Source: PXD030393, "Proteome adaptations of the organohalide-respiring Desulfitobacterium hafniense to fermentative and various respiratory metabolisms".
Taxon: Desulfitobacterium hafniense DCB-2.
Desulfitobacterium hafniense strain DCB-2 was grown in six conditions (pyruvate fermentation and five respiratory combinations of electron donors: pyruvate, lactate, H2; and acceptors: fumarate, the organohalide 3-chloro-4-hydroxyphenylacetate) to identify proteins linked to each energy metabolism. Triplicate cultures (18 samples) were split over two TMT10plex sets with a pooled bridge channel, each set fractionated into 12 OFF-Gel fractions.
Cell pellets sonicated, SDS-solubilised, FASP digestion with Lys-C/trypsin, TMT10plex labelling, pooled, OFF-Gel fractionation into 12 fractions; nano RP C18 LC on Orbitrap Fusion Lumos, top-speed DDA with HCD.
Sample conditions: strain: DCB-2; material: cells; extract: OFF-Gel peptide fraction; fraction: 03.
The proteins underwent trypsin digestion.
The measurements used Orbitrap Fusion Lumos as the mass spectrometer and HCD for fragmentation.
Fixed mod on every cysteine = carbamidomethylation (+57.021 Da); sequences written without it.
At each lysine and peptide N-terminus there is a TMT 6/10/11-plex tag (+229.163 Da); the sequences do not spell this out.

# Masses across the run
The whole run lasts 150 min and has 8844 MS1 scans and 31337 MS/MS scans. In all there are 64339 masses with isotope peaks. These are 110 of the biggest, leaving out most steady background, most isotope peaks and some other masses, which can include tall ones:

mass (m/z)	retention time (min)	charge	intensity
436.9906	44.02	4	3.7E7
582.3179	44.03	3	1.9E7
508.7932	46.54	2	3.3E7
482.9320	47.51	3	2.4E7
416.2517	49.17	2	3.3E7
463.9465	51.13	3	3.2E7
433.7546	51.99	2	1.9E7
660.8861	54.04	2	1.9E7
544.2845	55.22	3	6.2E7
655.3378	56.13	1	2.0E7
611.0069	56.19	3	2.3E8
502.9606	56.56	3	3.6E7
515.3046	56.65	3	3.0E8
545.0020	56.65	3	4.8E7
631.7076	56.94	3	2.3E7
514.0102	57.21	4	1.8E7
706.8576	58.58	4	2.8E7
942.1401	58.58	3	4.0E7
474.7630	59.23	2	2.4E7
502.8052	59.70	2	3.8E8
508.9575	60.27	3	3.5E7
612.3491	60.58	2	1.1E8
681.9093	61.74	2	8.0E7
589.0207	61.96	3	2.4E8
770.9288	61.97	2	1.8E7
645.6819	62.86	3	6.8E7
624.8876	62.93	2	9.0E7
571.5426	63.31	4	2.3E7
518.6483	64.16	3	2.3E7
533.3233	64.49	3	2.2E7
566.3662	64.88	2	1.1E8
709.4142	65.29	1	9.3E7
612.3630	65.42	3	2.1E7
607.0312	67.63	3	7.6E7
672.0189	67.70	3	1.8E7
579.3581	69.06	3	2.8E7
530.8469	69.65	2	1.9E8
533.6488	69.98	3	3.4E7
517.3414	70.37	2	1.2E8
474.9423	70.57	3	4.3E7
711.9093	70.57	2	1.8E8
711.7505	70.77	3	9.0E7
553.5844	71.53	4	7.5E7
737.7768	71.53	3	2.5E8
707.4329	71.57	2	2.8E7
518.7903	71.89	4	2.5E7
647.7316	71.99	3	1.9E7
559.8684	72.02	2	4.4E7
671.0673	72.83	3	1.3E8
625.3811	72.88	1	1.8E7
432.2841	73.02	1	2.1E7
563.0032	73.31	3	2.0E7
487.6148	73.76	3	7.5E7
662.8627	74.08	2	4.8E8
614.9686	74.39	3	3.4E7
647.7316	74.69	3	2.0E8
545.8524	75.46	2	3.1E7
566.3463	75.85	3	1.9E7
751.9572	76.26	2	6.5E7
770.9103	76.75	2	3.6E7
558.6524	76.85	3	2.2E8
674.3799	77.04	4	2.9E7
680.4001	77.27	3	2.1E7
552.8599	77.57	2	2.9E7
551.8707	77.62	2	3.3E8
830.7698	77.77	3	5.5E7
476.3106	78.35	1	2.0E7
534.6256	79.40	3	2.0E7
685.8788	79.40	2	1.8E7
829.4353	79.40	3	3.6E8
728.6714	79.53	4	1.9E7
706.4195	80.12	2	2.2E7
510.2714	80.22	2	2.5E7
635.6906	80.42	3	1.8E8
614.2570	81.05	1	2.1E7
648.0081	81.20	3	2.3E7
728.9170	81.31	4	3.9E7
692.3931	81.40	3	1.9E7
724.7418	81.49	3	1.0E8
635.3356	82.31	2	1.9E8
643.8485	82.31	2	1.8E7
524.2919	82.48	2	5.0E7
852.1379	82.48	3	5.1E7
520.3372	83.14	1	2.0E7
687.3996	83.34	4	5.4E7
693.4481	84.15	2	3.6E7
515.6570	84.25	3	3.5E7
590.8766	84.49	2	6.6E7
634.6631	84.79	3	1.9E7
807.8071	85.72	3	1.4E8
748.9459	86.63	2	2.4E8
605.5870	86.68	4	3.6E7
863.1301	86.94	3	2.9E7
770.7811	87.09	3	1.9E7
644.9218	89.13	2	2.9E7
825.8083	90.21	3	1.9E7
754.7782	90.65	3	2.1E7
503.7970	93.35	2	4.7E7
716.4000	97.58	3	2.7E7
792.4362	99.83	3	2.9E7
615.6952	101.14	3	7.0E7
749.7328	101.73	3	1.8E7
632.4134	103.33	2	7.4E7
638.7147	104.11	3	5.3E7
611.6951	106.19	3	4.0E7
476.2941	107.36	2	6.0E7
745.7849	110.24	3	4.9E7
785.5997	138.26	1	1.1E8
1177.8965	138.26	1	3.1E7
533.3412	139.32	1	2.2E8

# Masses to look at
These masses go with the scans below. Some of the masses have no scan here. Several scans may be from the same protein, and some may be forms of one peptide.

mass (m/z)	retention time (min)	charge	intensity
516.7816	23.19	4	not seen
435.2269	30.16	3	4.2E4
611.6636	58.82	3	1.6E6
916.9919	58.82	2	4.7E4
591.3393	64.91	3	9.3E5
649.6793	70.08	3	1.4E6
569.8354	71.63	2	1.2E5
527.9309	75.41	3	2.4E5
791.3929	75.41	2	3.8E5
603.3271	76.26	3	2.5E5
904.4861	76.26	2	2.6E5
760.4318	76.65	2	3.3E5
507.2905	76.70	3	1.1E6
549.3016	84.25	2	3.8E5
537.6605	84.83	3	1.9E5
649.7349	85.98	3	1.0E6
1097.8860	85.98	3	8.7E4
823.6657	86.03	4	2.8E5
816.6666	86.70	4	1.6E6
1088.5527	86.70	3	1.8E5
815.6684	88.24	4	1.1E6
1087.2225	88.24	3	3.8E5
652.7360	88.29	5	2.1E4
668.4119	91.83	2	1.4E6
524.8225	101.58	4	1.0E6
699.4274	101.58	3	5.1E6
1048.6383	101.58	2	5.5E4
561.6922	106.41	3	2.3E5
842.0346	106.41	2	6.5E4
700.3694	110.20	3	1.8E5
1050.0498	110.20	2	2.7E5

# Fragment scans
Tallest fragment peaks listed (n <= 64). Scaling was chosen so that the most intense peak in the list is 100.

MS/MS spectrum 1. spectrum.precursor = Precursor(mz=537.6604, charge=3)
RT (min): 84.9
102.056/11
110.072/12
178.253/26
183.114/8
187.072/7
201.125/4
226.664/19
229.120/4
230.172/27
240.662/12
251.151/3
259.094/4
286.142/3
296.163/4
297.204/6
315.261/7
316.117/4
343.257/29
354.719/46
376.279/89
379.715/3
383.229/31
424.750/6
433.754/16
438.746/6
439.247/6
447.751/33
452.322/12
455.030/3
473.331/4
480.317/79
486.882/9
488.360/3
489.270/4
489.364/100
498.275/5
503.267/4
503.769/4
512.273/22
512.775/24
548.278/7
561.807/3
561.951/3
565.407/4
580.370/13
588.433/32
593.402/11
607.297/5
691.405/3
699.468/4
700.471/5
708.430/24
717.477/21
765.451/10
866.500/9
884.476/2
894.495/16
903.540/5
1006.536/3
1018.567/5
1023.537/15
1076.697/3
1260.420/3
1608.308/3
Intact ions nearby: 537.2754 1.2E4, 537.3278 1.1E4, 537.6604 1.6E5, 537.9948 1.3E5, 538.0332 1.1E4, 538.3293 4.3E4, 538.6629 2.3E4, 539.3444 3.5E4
Candidate sequences:
* LHLDGEEVLK [0.99]
From: Type I-B CRISPR-associated protein Cas8b/Csh1 (Dhaf_3939, B8FSG5)
Identified fragments: 489.36 y2, 376.28 y1, 480.32 b2, 354.72 b4(2+), 447.75 b6(2+), 588.43 y3, 383.23 b5(2+), 343.26 b1, 230.17 whole tag, 512.78 b7(2+) 13C, 708.43 b4, 512.27 b7(2+), 717.48 y4, 894.50 b6, 1023.54 b7, 110.07 Imm-H, 452.32 a2, 240.66 b2(2+), 593.40 b3, 102.06 Imm-E, 765.45 b5, 866.50 a6, 315.26 a1, 187.07 int. GE, 439.25 b6-H2O(2+) 13C, 297.20 b3(2+), 438.75 b6-H2O(2+), 903.54 y6, 1018.57 y7, 259.09 int. EE, 503.77 b7-H2O(2+) 13C, 201.13 int. LD-CO, 503.27 b7-H2O(2+), 699.47 y4-H2O, 316.12 int. GEE, 229.12 int. LD, 565.41 a3, 561.81 b8(2+), 286.14 int. LDG, 251.15 int. HL

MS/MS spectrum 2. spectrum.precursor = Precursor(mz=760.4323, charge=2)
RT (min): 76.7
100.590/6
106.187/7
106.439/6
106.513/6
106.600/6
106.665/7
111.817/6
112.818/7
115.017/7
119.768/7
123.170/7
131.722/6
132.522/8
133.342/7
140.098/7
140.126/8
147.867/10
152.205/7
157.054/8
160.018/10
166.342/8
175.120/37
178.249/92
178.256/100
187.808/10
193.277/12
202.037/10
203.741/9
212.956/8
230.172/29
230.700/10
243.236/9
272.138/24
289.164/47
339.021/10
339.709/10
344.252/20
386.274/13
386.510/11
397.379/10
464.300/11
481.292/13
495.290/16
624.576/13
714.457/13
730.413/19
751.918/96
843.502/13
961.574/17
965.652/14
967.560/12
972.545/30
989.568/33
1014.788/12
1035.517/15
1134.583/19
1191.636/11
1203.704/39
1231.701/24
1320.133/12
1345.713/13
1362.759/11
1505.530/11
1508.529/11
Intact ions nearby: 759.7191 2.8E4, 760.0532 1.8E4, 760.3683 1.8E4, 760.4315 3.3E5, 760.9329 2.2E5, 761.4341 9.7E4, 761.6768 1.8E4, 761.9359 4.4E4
Candidate sequences:
* RVFVEELENR [0.98]
From: CRISPR-associated endonuclease Cas1 (cas1, Q24TT9)
Identified fragments: 751.92 precursor-NH3(2+), 289.16 y2, 1203.70 a8, 175.12 y1, 989.57 b6, 972.55 b6-NH3, 230.17 whole tag, 272.14 y2-NH3, 1231.70 b8, 1134.58 y9, 961.57 a6, 495.29 b6(2+), 1035.52 y8, 386.27 b1, 843.50 b5-NH3, 714.46 b4-NH3

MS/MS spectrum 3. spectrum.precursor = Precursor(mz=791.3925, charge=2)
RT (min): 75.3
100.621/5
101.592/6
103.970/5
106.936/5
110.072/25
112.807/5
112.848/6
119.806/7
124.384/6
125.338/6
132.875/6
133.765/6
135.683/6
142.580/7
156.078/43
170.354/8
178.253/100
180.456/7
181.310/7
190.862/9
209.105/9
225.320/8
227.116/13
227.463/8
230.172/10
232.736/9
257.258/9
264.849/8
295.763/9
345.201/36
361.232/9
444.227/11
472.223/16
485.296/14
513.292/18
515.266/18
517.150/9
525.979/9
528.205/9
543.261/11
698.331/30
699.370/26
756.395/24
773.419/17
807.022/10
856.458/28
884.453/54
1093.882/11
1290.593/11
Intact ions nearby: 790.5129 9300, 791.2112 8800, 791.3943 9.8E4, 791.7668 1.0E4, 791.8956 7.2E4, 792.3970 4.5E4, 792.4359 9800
Candidate sequences:
* DPAWGQPPYNAH [0.99]
From: Electron-transferring-flavoprotein dehydrogenase (Dhaf_2774, B8FX79)
Identified fragments: 884.45 b6, 156.08 y1, 345.20 b1, 698.33 y6, 856.46 a6, 699.37 b4, 110.07 Imm-H, 756.40 b5, 513.29 b3, 472.22 int. PPYN, 485.30 a3, 227.12 y2, 543.26 int. PPYNA, 230.17 whole tag, 209.11 y2-H2O

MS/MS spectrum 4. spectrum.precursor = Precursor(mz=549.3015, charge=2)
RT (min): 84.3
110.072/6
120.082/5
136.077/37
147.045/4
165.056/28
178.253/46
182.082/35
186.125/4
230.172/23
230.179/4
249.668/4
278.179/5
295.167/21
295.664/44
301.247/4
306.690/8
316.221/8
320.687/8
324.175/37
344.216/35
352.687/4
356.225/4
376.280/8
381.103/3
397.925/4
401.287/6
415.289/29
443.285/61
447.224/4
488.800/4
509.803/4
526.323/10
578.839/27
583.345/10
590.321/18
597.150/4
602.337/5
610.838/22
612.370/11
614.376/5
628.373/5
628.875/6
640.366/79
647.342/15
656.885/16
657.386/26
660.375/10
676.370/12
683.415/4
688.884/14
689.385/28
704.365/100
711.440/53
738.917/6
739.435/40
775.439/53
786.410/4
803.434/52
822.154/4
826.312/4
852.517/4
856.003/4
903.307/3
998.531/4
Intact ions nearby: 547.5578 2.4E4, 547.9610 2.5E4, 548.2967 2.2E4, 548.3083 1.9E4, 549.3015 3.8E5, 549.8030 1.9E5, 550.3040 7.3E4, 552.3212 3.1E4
Candidate sequences:
* NVM(+15.99)GGVLY [0.99]
From: Electron-transferring-flavoprotein dehydrogenase (Dhaf_2774, B8FX79)
Identified fragments: 704.37 b5, 640.37 b5-CH4SO, 443.29 b2, 775.44 a6, 803.43 b6, 739.44 b6-CH4SO, 136.08 Imm-Y, 344.22 b1, 182.08 y1, 415.29 a2, 230.17 whole tag, 295.17 y2, 590.32 b3, 647.34 b4, 676.37 a5, 583.35 b4-CH4SO, 526.32 b3-CH4SO, 316.22 a1, 852.52 b7-CH4SO, 786.41 b6-NH3

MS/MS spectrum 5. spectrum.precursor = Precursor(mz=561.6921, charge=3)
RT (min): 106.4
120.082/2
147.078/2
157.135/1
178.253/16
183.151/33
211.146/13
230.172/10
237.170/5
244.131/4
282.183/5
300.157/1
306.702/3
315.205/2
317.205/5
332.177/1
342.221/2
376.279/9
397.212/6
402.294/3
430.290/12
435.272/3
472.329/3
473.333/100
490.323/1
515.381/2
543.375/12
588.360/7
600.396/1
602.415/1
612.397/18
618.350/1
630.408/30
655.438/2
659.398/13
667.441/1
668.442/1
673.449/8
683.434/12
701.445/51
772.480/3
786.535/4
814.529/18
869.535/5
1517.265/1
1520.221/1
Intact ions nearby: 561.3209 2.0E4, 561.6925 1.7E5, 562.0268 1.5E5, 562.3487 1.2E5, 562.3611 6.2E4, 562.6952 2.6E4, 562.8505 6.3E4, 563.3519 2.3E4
Candidate sequences:
* SLISAIPIADPK [0.99]
From: Oligopeptide/dipeptide ABC transporter, ATPase subunit (Dhaf_3017, B8FZX9)
Identified fragments: 473.33 y2, 701.45 b5, 183.15 int. IP-CO, 630.41 b4, 612.40 b4-H2O, 814.53 b6, 211.15 int. IP, 659.40 y4, 683.43 b5-H2O, 543.38 b3, 430.29 b2, 230.17 whole tag, 376.28 y1, 673.45 a5, 588.36 y3, 397.21 int. PIAD, 869.54 y6, 237.17 y2(2+), 282.18 int. AIP, 317.21 b1, 786.54 a6, 772.48 y5, 402.29 a2, 435.27 y6(2+), 515.38 a3, 300.16 int. IAD, 602.42 a4

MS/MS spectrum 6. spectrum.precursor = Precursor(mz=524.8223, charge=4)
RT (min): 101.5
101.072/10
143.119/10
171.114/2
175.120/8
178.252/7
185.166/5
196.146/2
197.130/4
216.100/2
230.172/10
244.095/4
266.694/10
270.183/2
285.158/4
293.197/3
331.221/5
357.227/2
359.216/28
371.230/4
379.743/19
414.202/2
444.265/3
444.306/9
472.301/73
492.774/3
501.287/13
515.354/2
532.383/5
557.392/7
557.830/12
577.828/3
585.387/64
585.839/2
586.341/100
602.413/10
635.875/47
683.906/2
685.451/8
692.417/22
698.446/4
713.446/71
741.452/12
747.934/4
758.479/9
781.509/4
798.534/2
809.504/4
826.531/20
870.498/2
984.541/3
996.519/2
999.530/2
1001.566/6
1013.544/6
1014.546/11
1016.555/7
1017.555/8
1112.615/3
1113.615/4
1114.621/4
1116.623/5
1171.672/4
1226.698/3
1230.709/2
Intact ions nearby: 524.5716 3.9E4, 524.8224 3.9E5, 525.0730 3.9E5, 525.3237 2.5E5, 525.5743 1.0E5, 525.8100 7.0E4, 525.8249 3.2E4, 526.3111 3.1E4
Candidate sequences:
* ELLQLVGINEPEKR [0.99]
From: Oligopeptide/dipeptide ABC transporter, ATPase subunit (Dhaf_3018, B8FZY0)
Identified fragments: 586.34 y8(2+), 472.30 b2, 713.45 b4, 585.39 b3, 635.88 y9(2+), 359.22 b1, 692.42 y10(2+), 826.53 b5, 379.74 y4(2+), 501.29 y6(2+), 741.45 y4-NH3, 557.83 y7(2+), 143.12 int. GI-CO, 266.69 y2(2+), 101.07 Imm-Q, 230.17 whole tag, 758.48 y4, 444.31 a2, 685.45 a4, 175.12 y1, 557.39 a3, 1001.57 y6, 532.38 y2, 331.22 a1, 285.16 int. GIN, 371.23 y4-NH3(2+), 747.93 y11-NH3(2+), 1171.67 y8, 244.10 int. NE, 809.50 b5-NH3, 577.83 y8-NH3(2+), 984.54 y6-NH3, 492.77 y6-NH3(2+), 444.27 y5(2+), 270.18 int. LVG, 171.11 int. GI, 515.35 y2-NH3, 798.53 a5, 216.10 int. NE-CO, 683.91 y10-NH3(2+), 870.50 y5-NH3, 414.20 int. GINE

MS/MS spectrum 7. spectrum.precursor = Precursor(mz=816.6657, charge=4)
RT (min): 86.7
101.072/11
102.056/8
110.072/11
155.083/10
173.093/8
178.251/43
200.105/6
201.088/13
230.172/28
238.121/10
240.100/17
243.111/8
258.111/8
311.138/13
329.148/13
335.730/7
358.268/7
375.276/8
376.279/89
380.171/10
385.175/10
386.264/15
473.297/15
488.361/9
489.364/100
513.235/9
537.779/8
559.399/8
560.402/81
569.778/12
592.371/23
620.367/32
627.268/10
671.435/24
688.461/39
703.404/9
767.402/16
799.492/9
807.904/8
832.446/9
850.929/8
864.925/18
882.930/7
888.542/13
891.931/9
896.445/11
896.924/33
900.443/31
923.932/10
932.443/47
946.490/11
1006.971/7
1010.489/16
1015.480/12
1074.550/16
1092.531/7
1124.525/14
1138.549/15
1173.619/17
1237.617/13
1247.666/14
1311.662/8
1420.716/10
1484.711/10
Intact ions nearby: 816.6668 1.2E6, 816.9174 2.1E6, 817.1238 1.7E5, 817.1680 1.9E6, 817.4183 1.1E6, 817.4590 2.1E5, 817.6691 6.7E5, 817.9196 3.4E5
Candidate sequences:
* GVSFM(+15.99)ENQVGW(+3.99)HGNAPSAEQAEQALK [0.85]
From: Transketolase domain protein (Dhaf_4745, B8FYY8)
Identified fragments: 489.36 y2, 376.28 y1, 560.40 y3, 932.44 b15(2+), 688.46 y4, 896.92 b14(2+), 620.37 b4, 230.17 whole tag, 671.44 y4-NH3, 592.37 a4, 1173.62 b9-CH4SO, 240.10 int. EQ-H2O, 767.40 b5, 1074.55 b8-CH4SO, 1010.49 b7, 473.30 b3, 1138.55 b8, 386.26 b2, 1124.53 b19(2+), 201.09 int. AE, 1237.62 b9, 311.14 int. AEQ-H2O, 888.54 y6, 329.15 int. AEQ, 1015.48 b17-H2O(2+), 110.07 Imm-H, 101.07 Imm-Q, 896.45 b6, 946.49 b7-CH4SO, 385.18 int. PSAE, 1484.71 b11, 380.17 int. HGNA, 923.93 b15-NH3(2+), 1420.72 b11-CH4SO, 703.40 b5-CH4SO, 513.24 int. PSAEQ, 799.49 y5-H2O, 832.45 b6-CH4SO, 173.09 int. AE-CO, 243.11 int. NQ, 258.11 int. EQ, 102.06 Imm-E, 358.27 a2, 200.11 int. QA

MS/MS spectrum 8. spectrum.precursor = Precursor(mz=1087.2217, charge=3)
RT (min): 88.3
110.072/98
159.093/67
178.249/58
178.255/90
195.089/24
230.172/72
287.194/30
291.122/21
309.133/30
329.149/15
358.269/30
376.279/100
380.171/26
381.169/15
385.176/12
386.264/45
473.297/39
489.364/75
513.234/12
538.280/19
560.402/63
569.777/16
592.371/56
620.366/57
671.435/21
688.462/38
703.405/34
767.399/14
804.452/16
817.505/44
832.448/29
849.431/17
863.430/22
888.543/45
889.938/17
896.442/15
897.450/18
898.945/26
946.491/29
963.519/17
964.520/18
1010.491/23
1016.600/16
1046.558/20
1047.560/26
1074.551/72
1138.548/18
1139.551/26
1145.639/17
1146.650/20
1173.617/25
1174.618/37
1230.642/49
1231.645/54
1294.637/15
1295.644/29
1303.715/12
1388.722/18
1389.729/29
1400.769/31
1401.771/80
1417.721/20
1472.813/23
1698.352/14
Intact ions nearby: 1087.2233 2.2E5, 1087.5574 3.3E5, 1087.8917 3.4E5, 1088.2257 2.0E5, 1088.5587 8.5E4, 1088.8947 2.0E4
Compared with scan 7, the neutral mass is about 3.99 Da lighter. Shared peaks include scan 7's b6, b7, b8, y1, y2, y3, y4 and y6.
Candidate sequences:
* GVSFM(+15.99)ENQVGWHGNAPSAEQAEQALK [0.99]
From: Transketolase domain protein (Dhaf_4745, B8FYY8)
Identified fragments: 376.28 y1, 110.07 Imm-H, 489.36 y2, 1074.55 b8-CH4SO, 230.17 whole tag, 159.09 Imm-W, 560.40 y3, 620.37 b4, 592.37 a4, 1231.65 b10-CH4SO 13C, 1230.64 b10-CH4SO, 888.54 y6, 386.26 b2, 817.51 y5, 473.30 b3, 688.46 y4, 703.41 b5-CH4SO, 1400.77 y11, 358.27 a2, 309.13 int. HGN, 287.19 b1, 946.49 b7-CH4SO, 832.45 b6-CH4SO, 380.17 int. HGNA, 1139.55 b8 13C, 1173.62 b9-CH4SO, 195.09 int. HG, 1010.49 b7, 671.44 y4-NH3, 1146.65 y8 13C, 1138.55 b8, 1145.64 y8, 1016.60 y7, 896.44 b6, 329.15 int. AEQ, 381.17 int. GWH, 1294.64 b10, 767.40 b5, 385.18 int. PSAE, 1303.72 y10, 513.23 int. PSAEQ

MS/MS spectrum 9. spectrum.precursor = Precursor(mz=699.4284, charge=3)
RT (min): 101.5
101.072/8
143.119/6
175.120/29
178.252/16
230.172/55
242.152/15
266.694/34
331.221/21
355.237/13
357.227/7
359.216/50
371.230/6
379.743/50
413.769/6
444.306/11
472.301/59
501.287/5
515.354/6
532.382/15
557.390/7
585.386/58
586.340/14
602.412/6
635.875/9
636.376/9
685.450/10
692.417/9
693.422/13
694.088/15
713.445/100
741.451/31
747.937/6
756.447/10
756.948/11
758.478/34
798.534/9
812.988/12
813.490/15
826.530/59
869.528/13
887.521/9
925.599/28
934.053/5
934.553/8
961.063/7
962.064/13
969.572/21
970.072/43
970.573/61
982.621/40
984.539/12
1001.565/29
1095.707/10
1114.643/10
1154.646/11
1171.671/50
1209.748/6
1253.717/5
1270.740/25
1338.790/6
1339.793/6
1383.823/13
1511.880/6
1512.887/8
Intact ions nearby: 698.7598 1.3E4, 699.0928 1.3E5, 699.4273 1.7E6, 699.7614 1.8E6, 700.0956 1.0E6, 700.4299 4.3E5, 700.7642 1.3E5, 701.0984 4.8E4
Same neutral mass as scan 6, at another charge and at about the same time. Recurring here: that scan's y4, y4(2+), y6, y6(2+), y8, y8(2+), y9(2+) and y10(2+).
Candidate sequences:
* ELLQLVGINEPEKR [0.99]
From: Oligopeptide/dipeptide ABC transporter, ATPase subunit (Dhaf_3018, B8FZY0)
Identified fragments: 713.45 b4, 472.30 b2, 826.53 b5, 585.39 b3, 230.17 whole tag, 1171.67 y8, 379.74 y4(2+), 359.22 b1, 982.62 b7, 758.48 y4, 266.69 y2(2+), 741.45 y4-NH3, 1001.57 y6, 175.12 y1, 925.60 b6, 1270.74 y9, 331.22 a1, 532.38 y2, 813.49 y12(2+) 13C, 242.15 int. LQ, 586.34 y8(2+), 693.42 precursor-H2O(3+), 355.24 int. LLQ, 869.53 y13(2+), 1383.82 y10, 984.54 y6-NH3, 812.99 y12(2+), 1154.65 y8-NH3, 756.95 y11(2+) 13C, 444.31 a2, 756.45 y11(2+), 685.45 a4, 1095.71 b8, 1114.64 y7, 692.42 y10(2+), 636.38 y9(2+) 13C, 635.88 y9(2+), 887.52 y5, 798.53 a5, 101.07 Imm-Q, 1512.89 y11 13C, 557.39 a3, 1339.79 b10 13C, 515.35 y2-NH3, 1511.88 y11, 371.23 y4-NH3(2+), 1338.79 b10, 1209.75 b9, 747.94 y11-NH3(2+), 501.29 y6(2+), 1253.72 y9-NH3

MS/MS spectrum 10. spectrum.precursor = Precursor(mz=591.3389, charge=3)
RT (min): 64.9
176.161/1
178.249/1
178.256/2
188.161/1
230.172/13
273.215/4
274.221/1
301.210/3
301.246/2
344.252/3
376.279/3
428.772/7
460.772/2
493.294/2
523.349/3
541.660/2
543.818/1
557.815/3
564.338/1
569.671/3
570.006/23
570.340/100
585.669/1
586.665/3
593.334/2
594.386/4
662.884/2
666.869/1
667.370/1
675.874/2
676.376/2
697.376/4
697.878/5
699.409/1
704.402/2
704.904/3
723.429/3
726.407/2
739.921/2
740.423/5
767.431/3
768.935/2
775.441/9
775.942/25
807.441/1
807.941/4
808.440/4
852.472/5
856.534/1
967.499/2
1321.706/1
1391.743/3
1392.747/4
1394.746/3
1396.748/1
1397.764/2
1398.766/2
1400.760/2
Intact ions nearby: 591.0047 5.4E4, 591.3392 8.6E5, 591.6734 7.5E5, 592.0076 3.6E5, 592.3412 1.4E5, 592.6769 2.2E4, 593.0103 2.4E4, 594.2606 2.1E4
Candidate sequences:
* AM(+15.99)KDEEAFK [0.90]
From: Type I-B CRISPR-associated protein Cas8b/Csh1 (Dhaf_3939, B8FSG5)
Identified fragments: 570.01 precursor-CH4SO(3+), 230.17 whole tag, 852.47 y5, 594.39 y3, 273.22 a1, 523.35 y2, 376.28 y1, 301.21 b1, 723.43 y4, 662.88 y7(2+), 967.50 y6, 460.77 b4(2+), 856.53 b4-CH4SO

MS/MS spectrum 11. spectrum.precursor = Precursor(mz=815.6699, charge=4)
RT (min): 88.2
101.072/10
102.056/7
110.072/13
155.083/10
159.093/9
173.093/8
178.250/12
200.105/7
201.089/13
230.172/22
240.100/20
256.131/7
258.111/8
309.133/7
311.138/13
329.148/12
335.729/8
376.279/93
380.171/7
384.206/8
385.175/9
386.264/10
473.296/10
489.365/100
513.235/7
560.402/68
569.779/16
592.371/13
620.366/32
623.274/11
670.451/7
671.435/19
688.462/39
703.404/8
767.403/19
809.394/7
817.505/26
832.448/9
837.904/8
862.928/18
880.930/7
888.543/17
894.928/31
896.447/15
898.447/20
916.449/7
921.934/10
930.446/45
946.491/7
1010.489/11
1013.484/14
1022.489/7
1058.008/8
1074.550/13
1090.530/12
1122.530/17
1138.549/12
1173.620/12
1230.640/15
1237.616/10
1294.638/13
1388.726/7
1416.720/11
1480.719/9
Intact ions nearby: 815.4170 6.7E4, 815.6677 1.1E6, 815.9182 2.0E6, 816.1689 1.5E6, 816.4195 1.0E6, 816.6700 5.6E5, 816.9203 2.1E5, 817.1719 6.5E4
Same neutral mass as scan 8, at another charge and at about the same time. The peaks in common include that scan's b8, b10, y1, y2, y3, y4, y5 and y6.
Candidate sequences:
* GVSFM(+15.99)ENQVGWHGNAPSAEQAEQALK [0.99]
From: Transketolase domain protein (Dhaf_4745, B8FYY8)
Identified fragments: 489.37 y2, 376.28 y1, 560.40 y3, 930.45 b15(2+), 688.46 y4, 620.37 b4, 894.93 b14(2+), 817.51 y5, 230.17 whole tag, 240.10 int. EQ-H2O, 767.40 b5, 671.44 y4-NH3, 888.54 y6, 1122.53 b19(2+), 1230.64 b10-CH4SO, 896.45 b6, 1013.48 b17-H2O(2+), 1074.55 b8-CH4SO, 110.07 Imm-H, 311.14 int. AEQ-H2O, 592.37 a4, 201.09 int. AE, 1294.64 b10, 1138.55 b8, 1173.62 b9-CH4SO, 329.15 int. AEQ, 1010.49 b7, 1416.72 b11-CH4SO, 921.93 b15-NH3(2+), 473.30 b3, 101.07 Imm-Q, 386.26 b2, 1237.62 b9, 1480.72 b11, 385.18 int. PSAE, 832.45 b6-CH4SO, 159.09 Imm-W, 258.11 int. EQ, 837.90 b13(2+), 1058.01 b18(2+), 173.09 int. AE-CO, 703.40 b5-CH4SO, 809.39 b12(2+), 670.45 y4-H2O, 380.17 int. HGNA, 102.06 Imm-E, 1022.49 b17(2+), 309.13 int. HGN, 946.49 b7-CH4SO, 200.11 int. QA, 513.24 int. PSAEQ, 256.13 int. APS

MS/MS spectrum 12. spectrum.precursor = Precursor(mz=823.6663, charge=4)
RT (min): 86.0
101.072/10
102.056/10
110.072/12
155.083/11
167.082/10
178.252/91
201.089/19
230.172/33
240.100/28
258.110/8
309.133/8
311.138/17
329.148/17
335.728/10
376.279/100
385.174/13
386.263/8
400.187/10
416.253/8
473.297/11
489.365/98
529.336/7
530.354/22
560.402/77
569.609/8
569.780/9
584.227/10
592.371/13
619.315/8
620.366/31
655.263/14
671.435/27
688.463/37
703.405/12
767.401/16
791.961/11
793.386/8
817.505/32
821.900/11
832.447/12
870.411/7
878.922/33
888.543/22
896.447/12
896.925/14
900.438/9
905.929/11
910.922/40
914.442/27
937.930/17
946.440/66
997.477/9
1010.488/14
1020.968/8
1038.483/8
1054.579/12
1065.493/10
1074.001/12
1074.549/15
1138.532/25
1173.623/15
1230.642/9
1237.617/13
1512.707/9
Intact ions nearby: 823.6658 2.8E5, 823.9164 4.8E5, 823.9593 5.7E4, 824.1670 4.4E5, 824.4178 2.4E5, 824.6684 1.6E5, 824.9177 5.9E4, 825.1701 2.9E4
Compared with scan 11, this peptide measures about 31.99 Da heavier. Shared peaks include scan 11's b7, b9, y1, y2, y3, y4, y5 and y6. Moved by the same mass, divided by the ion's charge: that scan's b11 to 1512.71, b14(2+) to 910.92, b15(2+) to 946.44, b17(2+) to 1038.48, b18(2+) to 1074.00.
Candidate sequences:
* GVSFM(+15.99)ENQVGW(+31.99)HGNAPSAEQAEQALK [0.85]
From: Transketolase domain protein (Dhaf_4745, B8FYY8)
Identified fragments: 376.28 y1, 489.37 y2, 560.40 y3, 946.44 b15(2+), 910.92 b14(2+), 688.46 y4, 230.17 whole tag, 817.51 y5, 620.37 b4, 240.10 int. EQ-H2O, 671.44 y4-NH3, 888.54 y6, 201.09 int. AE, 329.15 int. AEQ, 311.14 int. AEQ-H2O, 937.93 b15-NH3(2+), 767.40 b5, 1173.62 b9-CH4SO, 1074.55 b8-CH4SO, 1010.49 b7, 385.17 int. PSAE, 1237.62 b9, 592.37 a4, 896.45 b6, 110.07 Imm-H, 1074.00 b18(2+), 703.41 b5-CH4SO, 832.45 b6-CH4SO, 473.30 b3, 400.19 int. AEQA, 1065.49 b18-NH3(2+), 101.07 Imm-Q, 102.06 Imm-E, 1512.71 b11, 1230.64 b10-CH4SO, 258.11 int. EQ, 1038.48 b17(2+), 386.26 b2, 309.13 int. HGN

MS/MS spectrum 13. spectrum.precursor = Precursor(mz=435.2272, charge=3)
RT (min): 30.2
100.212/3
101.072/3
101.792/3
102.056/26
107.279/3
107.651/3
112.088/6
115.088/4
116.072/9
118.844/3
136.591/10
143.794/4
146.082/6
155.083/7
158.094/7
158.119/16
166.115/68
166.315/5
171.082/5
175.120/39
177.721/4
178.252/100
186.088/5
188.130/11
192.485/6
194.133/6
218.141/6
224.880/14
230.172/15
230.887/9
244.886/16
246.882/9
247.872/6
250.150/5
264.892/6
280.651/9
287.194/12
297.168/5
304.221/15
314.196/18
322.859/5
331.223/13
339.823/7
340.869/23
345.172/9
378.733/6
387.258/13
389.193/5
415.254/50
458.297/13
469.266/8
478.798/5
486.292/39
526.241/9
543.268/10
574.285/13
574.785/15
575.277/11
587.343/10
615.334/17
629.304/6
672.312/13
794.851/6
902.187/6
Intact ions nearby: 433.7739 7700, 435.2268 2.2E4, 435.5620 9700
Candidate sequences:
* GQAEENDRR [0.99]
From: Cob(I)alamin adenosyltransferase (Dhaf_3008, B8FYV8)
Identified fragments: 166.12 y2(2+), 415.25 b2, 486.29 b3, 175.12 y1, 102.06 Imm-E, 314.20 y2-NH3, 615.33 b4, 230.17 whole tag, 672.31 y5-NH3, 458.30 a3, 387.26 a2, 331.22 y2, 287.19 b1, 543.27 y4-NH3, 587.34 a4, 345.17 y5(2+), 280.65 y4(2+), 469.27 b3-NH3, 158.09 y1-NH3, 112.09 Imm-R-NH3, 101.07 Imm-Q

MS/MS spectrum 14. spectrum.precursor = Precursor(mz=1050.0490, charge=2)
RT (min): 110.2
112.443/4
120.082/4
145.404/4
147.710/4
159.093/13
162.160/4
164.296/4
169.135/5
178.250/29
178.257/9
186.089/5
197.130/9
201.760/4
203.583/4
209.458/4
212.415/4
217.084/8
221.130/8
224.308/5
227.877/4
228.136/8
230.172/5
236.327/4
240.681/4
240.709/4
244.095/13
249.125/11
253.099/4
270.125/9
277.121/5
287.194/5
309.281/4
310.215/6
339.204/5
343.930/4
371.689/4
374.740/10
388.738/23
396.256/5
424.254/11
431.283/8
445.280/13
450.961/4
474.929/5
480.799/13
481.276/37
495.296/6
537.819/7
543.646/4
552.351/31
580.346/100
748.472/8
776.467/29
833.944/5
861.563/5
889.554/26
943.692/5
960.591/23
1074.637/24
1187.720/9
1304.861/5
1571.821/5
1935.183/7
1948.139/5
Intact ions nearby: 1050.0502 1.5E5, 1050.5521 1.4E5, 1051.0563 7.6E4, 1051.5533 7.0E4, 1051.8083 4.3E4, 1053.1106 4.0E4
Candidate sequences:
* GHGVPVIANLNEWTFES [0.99]
From: Extracellular solute-binding protein family 5 (Dhaf_1271, B8G1B3)
Identified fragments: 580.35 b4, 481.28 b3, 552.35 a4, 776.47 b6, 889.55 b7, 1074.64 b9, 960.59 b8, 159.09 Imm-W, 244.10 int. NE, 480.80 b8(2+), 424.25 b2, 249.13 int. TF, 1187.72 b10, 197.13 int. VP, 748.47 a6, 228.14 int. NL, 217.08 y2-H2O, 221.13 int. TF-CO, 537.82 b9(2+), 310.22 int. PVI, 495.30 int. PVIAN, 861.56 a7, 186.09 int. AN, 277.12 int. FE, 287.19 b1, 396.26 a2, 230.17 whole tag, 169.14 int. VP-CO, 120.08 Imm-F

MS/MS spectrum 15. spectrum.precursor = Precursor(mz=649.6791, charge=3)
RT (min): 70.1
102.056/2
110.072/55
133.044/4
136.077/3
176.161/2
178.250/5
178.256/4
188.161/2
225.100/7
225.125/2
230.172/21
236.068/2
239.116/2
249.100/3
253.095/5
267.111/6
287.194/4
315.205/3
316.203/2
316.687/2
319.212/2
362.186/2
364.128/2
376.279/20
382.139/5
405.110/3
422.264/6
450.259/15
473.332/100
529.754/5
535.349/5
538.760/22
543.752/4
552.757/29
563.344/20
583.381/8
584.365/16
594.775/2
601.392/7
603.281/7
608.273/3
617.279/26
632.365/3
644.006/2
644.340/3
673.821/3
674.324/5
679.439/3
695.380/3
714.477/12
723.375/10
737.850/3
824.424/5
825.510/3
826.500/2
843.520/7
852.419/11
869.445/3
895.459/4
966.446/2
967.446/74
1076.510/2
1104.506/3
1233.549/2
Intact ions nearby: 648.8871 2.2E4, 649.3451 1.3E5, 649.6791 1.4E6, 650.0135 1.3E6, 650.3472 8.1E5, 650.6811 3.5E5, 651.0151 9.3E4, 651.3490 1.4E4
Candidate sequences:
* GYICEDHELQPK [0.99]
From: Ribosomal protein L11 methyltransferase (prmA, B8FUN2)
Identified fragments: 473.33 y2, 967.45 b6, 110.07 Imm-H, 552.76 b7(2+), 617.28 b8(2+), 230.17 whole tag, 376.28 y1, 563.34 b3, 584.37 y3-NH3, 450.26 b2, 714.48 y4, 852.42 b5, 723.38 b4, 583.38 y3-H2O, 601.39 y3, 843.52 y5, 225.10 int. DH-CO, 422.26 y5(2+), 267.11 int. HE, 535.35 a3, 382.14 int. EDH, 824.42 a5, 253.10 int. DH, 674.32 b9(2+) 13C, 287.19 b1, 543.75 b7-H2O(2+), 133.04 Imm-C(cam), 405.11 int. CED, 1104.51 b7, 825.51 y5-H2O, 695.38 a4, 608.27 b8-H2O(2+), 673.82 b9(2+), 136.08 Imm-Y, 249.10 int. HE-H2O, 644.34 precursor-NH3(3+) 13C, 737.85 b10(2+), 102.06 Imm-E, 239.12 int. HE-CO, 1233.55 b8, 1076.51 a7, 826.50 y5-NH3, 364.13 int. EDH-H2O, 644.01 precursor-NH3(3+)

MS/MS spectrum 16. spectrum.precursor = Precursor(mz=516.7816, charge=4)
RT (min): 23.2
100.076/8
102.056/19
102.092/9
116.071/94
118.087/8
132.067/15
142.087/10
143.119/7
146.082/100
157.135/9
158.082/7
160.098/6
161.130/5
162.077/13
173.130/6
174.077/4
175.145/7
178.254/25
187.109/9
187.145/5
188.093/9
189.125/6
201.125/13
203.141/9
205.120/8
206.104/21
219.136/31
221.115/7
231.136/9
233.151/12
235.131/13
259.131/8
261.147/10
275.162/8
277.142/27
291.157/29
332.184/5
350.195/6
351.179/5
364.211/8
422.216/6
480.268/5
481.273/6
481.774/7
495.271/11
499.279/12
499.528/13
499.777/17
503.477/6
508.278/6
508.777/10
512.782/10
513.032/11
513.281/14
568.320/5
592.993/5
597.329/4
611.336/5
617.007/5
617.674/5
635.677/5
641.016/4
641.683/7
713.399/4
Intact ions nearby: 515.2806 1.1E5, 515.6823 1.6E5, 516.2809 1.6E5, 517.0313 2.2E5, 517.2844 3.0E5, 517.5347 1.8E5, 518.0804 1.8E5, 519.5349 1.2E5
Candidate sequences: no confident match

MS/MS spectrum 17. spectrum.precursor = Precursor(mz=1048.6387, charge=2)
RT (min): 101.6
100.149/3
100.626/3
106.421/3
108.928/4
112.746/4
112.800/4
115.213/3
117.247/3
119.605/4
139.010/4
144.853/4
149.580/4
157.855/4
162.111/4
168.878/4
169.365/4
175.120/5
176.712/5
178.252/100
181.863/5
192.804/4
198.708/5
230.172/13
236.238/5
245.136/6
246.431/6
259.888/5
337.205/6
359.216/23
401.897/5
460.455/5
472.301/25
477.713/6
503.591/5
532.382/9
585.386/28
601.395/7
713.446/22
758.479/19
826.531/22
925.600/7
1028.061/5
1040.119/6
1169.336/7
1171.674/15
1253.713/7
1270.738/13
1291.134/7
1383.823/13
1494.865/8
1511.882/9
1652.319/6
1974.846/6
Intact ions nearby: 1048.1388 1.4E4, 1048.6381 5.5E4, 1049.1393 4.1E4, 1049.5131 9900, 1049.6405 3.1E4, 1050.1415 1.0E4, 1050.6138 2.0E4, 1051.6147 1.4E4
Same neutral mass as scan 9, in a different charge state and at about the same time. Recurring here: scan 9's b6, y1, y2, y4, y8, y9, y10 and y11.
Candidate sequences:
* ELLQLVGINEPEKR [0.99]
From: Oligopeptide/dipeptide ABC transporter, ATPase subunit (Dhaf_3018, B8FZY0)
Identified fragments: 585.39 b3, 472.30 b2, 359.22 b1, 713.45 b4, 826.53 b5, 758.48 y4, 1171.67 y8, 1270.74 y9, 1383.82 y10, 230.17 whole tag, 532.38 y2, 1511.88 y11, 1494.87 y11-NH3, 925.60 b6, 1253.71 y9-NH3, 1040.12 precursor-NH3(2+), 175.12 y1

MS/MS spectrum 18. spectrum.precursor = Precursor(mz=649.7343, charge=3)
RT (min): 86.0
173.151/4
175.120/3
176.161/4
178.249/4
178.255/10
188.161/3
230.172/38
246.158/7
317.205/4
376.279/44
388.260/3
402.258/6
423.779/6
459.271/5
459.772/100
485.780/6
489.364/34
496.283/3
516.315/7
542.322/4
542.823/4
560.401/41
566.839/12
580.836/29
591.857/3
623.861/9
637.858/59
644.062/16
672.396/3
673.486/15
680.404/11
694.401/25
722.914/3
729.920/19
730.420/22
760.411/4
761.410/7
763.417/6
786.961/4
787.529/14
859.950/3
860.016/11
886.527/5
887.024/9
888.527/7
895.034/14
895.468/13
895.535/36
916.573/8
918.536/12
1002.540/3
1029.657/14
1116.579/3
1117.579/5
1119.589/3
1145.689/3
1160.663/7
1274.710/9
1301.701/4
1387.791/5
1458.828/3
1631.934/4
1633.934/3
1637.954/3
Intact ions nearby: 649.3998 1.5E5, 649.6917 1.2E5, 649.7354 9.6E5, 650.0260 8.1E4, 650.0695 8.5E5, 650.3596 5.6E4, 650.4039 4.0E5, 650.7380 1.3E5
Candidate sequences:
* SKEDLENLAIK [0.99]
From: Acriflavin resistance protein (Dhaf_3232, B8G1J8)
Identified fragments: 459.77 b4(2+), 637.86 b7(2+), 376.28 y1, 560.40 y3, 230.17 whole tag, 489.36 y2, 580.84 b6(2+), 694.40 b8(2+), 730.42 b9(2+) 13C, 729.92 b9(2+), 644.06 precursor-NH3(3+), 673.49 y4, 1029.66 y7, 787.53 y5, 918.54 b4, 1274.71 b7, 916.57 y6, 516.32 b5(2+), 1160.66 b6, 402.26 b3(2+), 1387.79 b8, 317.21 b1, 1458.83 b9

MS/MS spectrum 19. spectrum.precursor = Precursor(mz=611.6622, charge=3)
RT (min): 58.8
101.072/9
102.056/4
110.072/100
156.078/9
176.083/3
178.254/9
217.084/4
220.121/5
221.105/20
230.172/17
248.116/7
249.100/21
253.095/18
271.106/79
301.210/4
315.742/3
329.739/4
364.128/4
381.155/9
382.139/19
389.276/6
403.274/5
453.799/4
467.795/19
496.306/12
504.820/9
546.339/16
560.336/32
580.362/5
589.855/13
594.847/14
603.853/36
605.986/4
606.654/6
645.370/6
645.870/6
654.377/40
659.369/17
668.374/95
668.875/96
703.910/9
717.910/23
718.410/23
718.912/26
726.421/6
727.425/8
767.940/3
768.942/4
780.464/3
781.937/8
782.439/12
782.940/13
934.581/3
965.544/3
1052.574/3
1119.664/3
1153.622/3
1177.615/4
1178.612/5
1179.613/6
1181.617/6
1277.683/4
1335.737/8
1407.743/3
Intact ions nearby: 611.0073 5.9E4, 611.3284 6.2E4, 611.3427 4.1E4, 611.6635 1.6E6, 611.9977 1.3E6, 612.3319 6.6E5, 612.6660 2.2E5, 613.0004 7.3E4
Candidate sequences:
* AKFEGQSEVQHD [0.99]
From: Oligopeptide/dipeptide ABC transporter, ATPase subunit (Dhaf_3018, B8FZY0)
Identified fragments: 110.07 Imm-H, 668.88 b8(2+) 13C, 668.37 b8(2+), 271.11 y2, 603.85 b7(2+), 560.34 b6(2+), 718.91 b9(2+) 13C2, 718.41 b9(2+) 13C, 717.91 b9(2+), 382.14 y3-NH3, 467.80 b4(2+), 253.10 y2-H2O, 230.17 whole tag, 659.37 b8-H2O(2+), 594.85 b7-H2O(2+), 782.94 b10(2+) 13C2, 496.31 b5(2+), 782.44 b10(2+) 13C, 101.07 Imm-Q, 381.16 y3-H2O, 1335.74 b8, 781.94 b10(2+), 403.27 b3(2+), 217.08 int. SE, 301.21 b1, 102.06 Imm-E, 329.74 b2(2+), 605.99 precursor-NH3(3+), 1119.66 b6, 934.58 b4

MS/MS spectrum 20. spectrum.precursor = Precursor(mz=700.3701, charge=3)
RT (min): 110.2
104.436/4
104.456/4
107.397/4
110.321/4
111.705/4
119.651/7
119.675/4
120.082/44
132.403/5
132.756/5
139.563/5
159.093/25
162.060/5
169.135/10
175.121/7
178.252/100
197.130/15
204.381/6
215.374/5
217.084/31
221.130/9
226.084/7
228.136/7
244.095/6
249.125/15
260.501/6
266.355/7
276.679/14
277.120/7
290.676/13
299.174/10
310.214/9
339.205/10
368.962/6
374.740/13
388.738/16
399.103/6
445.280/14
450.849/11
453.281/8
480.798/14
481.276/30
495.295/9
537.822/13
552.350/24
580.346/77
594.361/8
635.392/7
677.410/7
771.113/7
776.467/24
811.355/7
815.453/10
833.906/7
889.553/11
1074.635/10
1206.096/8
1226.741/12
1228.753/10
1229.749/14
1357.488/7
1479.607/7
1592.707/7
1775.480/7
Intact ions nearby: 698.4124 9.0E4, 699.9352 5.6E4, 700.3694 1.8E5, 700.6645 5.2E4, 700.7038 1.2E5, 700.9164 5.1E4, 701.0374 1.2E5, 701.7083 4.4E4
Same neutral mass as scan 14, in a different charge state and at about the same time. Shared peaks include scan 14's b3, b4, b6, b7, b8(2+), b9 and b9(2+).
Candidate sequences:
* GHGVPVIANLNEWTFES [0.99]
From: Extracellular solute-binding protein family 5 (Dhaf_1271, B8G1B3)
Identified fragments: 580.35 b4, 120.08 Imm-F, 217.08 y2-H2O, 481.28 b3, 159.09 Imm-W, 552.35 a4, 776.47 b6, 388.74 b6(2+), 197.13 int. VP, 249.13 int. TF, 445.28 b7(2+), 480.80 b8(2+), 290.68 b4(2+), 537.82 b9(2+), 889.55 b7, 339.21 b5(2+), 169.14 int. VP-CO, 1074.64 b9, 299.17 int. IAN, 221.13 int. TF-CO, 310.21 int. PVI, 495.30 int. PVIAN, 453.28 a3, 594.36 b10(2+), 277.12 int. FE, 228.14 int. NL, 226.08 int. NE-H2O, 244.10 int. NE

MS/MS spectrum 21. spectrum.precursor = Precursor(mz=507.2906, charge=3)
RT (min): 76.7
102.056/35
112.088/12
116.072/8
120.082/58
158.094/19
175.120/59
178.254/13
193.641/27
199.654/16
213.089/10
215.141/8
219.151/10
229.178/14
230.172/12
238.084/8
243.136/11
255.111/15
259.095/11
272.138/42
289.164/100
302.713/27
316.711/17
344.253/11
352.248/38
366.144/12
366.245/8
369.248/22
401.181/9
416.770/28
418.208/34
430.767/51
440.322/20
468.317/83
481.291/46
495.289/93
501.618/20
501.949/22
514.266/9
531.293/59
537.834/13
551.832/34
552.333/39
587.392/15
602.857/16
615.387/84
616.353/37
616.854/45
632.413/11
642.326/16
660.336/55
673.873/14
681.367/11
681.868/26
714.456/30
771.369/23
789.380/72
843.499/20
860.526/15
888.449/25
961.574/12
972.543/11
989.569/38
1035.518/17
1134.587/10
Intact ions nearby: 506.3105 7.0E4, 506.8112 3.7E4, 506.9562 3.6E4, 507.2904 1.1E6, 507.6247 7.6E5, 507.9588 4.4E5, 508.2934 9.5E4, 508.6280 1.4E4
The same neutral mass as scan 2, at another charge and at about the same time. The peaks in common include that scan's b6, b6(2+), y1, y2, y8 and y9.
Candidate sequences:
* RVFVEELENR [0.99]
From: CRISPR-associated endonuclease Cas1 (cas1, Q24TT9)
Identified fragments: 289.16 y2, 495.29 b6(2+), 615.39 b3-NH3, 468.32 b2-NH3, 789.38 y6, 175.12 y1, 531.29 y4, 120.08 Imm-F, 660.34 y5, 430.77 b5(2+), 616.85 b8(2+) 13C, 272.14 y2-NH3, 552.33 b7(2+) 13C, 989.57 b6, 616.35 b8(2+), 102.06 Imm-E, 551.83 b7(2+), 418.21 y3, 714.46 b4-NH3, 193.64 b1(2+), 888.45 y7, 771.37 y6-H2O, 501.95 precursor-NH3(3+) 13C, 843.50 b5-NH3, 501.62 precursor-NH3(3+), 158.09 y1-NH3, 316.71 b3(2+), 1035.52 y8, 642.33 y5-H2O, 860.53 b5, 112.09 Imm-R-NH3, 230.17 whole tag, 961.57 a6, 243.14 int. EL, 972.54 b6-NH3, 259.10 int. EE, 632.41 b3, 1134.59 y9, 401.18 y3-NH3, 514.27 y4-NH3, 366.25 b4(2+), 215.14 int. EL-CO

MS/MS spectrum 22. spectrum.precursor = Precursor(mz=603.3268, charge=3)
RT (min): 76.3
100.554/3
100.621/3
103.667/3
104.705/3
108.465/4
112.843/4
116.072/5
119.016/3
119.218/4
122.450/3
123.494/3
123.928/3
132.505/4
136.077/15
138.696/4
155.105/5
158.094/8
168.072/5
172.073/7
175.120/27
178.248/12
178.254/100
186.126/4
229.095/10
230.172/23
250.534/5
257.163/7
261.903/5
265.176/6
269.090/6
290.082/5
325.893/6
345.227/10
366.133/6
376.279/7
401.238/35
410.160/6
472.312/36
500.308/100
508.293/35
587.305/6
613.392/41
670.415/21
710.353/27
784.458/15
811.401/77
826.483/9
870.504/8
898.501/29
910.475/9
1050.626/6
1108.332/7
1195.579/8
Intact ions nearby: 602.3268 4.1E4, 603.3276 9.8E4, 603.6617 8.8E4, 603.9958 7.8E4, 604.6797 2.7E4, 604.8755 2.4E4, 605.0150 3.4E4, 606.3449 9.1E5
Candidate sequences:
* GNVIGNNVTSDYAVR [0.99]
From: Extracellular solute-binding protein family 5 (Dhaf_1271, B8G1B3)
Identified fragments: 500.31 b3, 811.40 y7, 613.39 b4, 472.31 a3, 508.29 y4, 401.24 b2, 898.50 b7, 175.12 y1, 710.35 y6, 230.17 whole tag, 670.42 b5, 136.08 Imm-Y, 784.46 b6, 345.23 y3, 229.10 int. NN, 910.48 y8, 1195.58 y11, 158.09 y1-NH3, 870.50 a7, 257.16 y2-NH3, 172.07 int. GN, 366.13 int. SDY

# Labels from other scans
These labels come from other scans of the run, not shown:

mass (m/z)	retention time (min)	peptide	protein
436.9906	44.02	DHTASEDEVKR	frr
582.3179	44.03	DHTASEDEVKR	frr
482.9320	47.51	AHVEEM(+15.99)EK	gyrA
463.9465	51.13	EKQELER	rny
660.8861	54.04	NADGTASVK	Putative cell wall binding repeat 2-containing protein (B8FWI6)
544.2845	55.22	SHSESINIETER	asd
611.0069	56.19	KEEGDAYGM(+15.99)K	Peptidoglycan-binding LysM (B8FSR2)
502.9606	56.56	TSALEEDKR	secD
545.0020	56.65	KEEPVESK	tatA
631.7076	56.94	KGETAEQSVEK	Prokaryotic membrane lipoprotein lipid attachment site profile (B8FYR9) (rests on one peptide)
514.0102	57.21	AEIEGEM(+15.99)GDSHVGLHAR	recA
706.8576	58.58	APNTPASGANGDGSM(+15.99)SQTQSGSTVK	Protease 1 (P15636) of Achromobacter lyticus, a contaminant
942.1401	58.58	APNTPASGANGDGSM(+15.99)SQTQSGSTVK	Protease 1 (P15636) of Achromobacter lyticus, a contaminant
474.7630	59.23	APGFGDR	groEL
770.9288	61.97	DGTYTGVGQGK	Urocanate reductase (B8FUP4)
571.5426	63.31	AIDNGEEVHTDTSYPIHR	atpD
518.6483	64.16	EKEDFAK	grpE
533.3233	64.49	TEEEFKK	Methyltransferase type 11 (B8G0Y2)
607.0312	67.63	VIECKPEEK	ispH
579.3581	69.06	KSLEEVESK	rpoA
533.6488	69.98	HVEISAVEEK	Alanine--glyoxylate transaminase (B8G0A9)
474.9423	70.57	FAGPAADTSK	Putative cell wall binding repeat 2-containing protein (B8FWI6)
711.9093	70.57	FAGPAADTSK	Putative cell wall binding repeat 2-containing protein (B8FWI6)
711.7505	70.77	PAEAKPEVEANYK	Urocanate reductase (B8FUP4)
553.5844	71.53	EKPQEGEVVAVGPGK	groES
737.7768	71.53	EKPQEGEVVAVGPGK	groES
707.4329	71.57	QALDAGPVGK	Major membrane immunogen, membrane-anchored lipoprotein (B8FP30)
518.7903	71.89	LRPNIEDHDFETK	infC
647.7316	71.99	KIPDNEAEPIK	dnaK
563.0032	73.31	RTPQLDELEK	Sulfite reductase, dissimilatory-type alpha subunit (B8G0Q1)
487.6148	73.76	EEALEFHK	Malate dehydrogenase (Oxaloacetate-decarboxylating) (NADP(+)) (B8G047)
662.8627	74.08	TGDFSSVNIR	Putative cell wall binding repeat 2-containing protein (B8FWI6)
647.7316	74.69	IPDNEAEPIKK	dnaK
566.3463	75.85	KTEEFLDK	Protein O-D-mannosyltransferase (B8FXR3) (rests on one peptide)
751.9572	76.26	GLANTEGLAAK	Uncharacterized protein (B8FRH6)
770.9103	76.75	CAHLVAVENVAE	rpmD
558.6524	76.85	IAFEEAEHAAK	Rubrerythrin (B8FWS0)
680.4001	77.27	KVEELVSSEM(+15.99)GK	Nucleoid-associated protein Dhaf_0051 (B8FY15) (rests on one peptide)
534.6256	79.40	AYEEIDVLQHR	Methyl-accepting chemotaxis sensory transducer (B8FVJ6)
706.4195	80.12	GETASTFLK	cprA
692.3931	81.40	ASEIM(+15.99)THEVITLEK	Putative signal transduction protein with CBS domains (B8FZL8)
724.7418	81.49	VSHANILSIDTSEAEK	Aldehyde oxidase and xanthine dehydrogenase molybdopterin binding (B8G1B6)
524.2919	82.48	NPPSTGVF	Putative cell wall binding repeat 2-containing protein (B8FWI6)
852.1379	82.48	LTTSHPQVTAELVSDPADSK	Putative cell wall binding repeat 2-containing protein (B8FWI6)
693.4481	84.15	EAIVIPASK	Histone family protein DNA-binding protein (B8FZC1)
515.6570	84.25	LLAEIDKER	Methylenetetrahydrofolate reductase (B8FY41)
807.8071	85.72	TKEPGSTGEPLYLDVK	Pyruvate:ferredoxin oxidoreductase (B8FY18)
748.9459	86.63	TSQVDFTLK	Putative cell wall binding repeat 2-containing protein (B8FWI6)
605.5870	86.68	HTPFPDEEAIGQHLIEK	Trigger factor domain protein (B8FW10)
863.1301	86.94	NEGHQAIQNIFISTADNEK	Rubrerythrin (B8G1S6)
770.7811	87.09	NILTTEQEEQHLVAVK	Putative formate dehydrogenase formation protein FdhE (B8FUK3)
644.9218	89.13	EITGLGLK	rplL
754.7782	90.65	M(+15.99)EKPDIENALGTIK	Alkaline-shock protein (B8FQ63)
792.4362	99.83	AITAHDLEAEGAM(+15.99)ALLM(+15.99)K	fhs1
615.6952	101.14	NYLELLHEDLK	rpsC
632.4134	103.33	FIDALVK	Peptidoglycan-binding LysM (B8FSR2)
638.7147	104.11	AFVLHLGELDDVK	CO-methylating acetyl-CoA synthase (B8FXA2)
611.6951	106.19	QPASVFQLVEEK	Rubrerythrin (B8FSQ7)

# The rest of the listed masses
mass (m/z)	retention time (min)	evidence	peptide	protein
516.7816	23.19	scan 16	unknown	-
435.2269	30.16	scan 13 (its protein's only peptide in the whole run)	GQAEENDRR	Cob(I)alamin adenosyltransferase (B8FYV8) (rests on one peptide)
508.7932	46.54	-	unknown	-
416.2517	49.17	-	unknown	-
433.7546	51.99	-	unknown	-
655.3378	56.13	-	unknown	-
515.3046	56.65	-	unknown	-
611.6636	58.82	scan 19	AKFEGQSEVQHD	Oligopeptide/dipeptide ABC transporter, ATPase subunit (B8FZY0)
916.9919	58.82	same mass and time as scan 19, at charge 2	AKFEGQSEVQHD	Oligopeptide/dipeptide ABC transporter, ATPase subunit (B8FZY0)
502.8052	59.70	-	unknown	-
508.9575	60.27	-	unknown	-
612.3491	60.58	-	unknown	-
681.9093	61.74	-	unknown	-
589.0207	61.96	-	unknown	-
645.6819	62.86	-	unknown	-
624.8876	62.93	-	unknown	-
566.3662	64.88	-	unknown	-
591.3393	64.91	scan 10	AM(+15.99)KDEEAFK	Type I-B CRISPR-associated protein Cas8b/Csh1 (B8FSG5)
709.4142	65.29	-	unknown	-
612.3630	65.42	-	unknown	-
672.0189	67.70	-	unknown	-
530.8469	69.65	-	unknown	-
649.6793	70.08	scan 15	GYICEDHELQPK	prmA
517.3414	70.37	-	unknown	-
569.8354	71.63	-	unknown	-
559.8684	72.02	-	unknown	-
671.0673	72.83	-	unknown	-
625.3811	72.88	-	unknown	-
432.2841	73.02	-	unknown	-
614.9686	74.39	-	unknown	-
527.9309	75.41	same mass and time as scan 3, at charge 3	DPAWGQPPYNAH	Electron-transferring-flavoprotein dehydrogenase (B8FX79)
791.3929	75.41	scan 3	DPAWGQPPYNAH	Electron-transferring-flavoprotein dehydrogenase (B8FX79)
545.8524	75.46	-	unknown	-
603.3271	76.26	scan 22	GNVIGNNVTSDYAVR	Extracellular solute-binding protein family 5 (B8G1B3)
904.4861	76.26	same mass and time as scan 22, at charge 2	GNVIGNNVTSDYAVR	Extracellular solute-binding protein family 5 (B8G1B3)
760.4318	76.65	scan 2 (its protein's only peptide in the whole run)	RVFVEELENR	cas1 (rests on one peptide)
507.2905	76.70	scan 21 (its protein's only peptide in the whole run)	RVFVEELENR	cas1 (rests on one peptide)
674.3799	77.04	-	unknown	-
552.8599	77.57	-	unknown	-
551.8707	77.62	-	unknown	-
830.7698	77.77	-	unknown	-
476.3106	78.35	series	probably an ethoxylated polymer, one of a series 44.026 Da apart in neutral mass	-
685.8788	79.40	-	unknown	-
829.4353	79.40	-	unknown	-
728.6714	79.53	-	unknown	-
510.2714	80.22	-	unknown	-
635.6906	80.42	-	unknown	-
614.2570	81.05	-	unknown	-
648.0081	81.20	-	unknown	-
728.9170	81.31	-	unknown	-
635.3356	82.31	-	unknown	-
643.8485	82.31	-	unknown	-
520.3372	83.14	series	probably an ethoxylated polymer, one of a series 44.026 Da apart in neutral mass	-
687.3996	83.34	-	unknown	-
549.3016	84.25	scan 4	NVM(+15.99)GGVLY	Electron-transferring-flavoprotein dehydrogenase (B8FX79)
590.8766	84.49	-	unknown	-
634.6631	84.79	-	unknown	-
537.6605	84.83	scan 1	LHLDGEEVLK	Type I-B CRISPR-associated protein Cas8b/Csh1 (B8FSG5)
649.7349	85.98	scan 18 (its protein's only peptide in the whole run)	SKEDLENLAIK	Acriflavin resistance protein (B8G1J8) (rests on one peptide)
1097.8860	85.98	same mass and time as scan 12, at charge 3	GVSFM(+15.99)ENQVGW(+31.99)HGNAPSAEQAEQALK	Transketolase domain protein (B8FYY8)
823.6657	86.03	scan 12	GVSFM(+15.99)ENQVGW(+31.99)HGNAPSAEQAEQALK	Transketolase domain protein (B8FYY8)
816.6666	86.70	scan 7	GVSFM(+15.99)ENQVGW(+3.99)HGNAPSAEQAEQALK	Transketolase domain protein (B8FYY8)
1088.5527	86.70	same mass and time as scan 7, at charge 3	GVSFM(+15.99)ENQVGW(+3.99)HGNAPSAEQAEQALK	Transketolase domain protein (B8FYY8)
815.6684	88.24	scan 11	GVSFM(+15.99)ENQVGWHGNAPSAEQAEQALK	Transketolase domain protein (B8FYY8)
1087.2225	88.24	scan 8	GVSFM(+15.99)ENQVGWHGNAPSAEQAEQALK	Transketolase domain protein (B8FYY8)
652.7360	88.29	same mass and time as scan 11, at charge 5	GVSFM(+15.99)ENQVGWHGNAPSAEQAEQALK	Transketolase domain protein (B8FYY8)
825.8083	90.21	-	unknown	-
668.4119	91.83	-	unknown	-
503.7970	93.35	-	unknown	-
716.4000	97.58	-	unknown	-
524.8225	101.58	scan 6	ELLQLVGINEPEKR	Oligopeptide/dipeptide ABC transporter, ATPase subunit (B8FZY0)
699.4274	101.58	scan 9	ELLQLVGINEPEKR	Oligopeptide/dipeptide ABC transporter, ATPase subunit (B8FZY0)
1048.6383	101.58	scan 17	ELLQLVGINEPEKR	Oligopeptide/dipeptide ABC transporter, ATPase subunit (B8FZY0)
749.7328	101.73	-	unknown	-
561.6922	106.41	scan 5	SLISAIPIADPK	Oligopeptide/dipeptide ABC transporter, ATPase subunit (B8FZX9)
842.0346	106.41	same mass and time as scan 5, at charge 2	SLISAIPIADPK	Oligopeptide/dipeptide ABC transporter, ATPase subunit (B8FZX9)
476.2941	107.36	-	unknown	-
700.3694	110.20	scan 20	GHGVPVIANLNEWTFES	Extracellular solute-binding protein family 5 (B8G1B3)
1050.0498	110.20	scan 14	GHGVPVIANLNEWTFES	Extracellular solute-binding protein family 5 (B8G1B3)
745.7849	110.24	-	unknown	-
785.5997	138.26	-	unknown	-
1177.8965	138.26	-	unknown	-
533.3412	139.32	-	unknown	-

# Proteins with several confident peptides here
- Scans 1 and 10: 2 peptides of Type I-B CRISPR-associated protein Cas8b/Csh1 (Dhaf_3939, B8FSG5). These scans cover residues 112-120 and 206-215 of its 685 residues.
- Scans 3 and 4: 2 peptides of Electron-transferring-flavoprotein dehydrogenase (Dhaf_2774, B8FX79). These scans cover residues 42-49 and 90-101 of its 430 residues.
- Scans 6, 9, 17 and 19: 2 peptides of Oligopeptide/dipeptide ABC transporter, ATPase subunit (Dhaf_3018, B8FZY0). These scans cover residues 135-148 and 324-335 of its 335 residues.
- Scans 14, 20 and 22: 2 peptides of Extracellular solute-binding protein family 5 (Dhaf_1271, B8G1B3). These scans cover residues 281-295 and 517-533 of its 533 residues.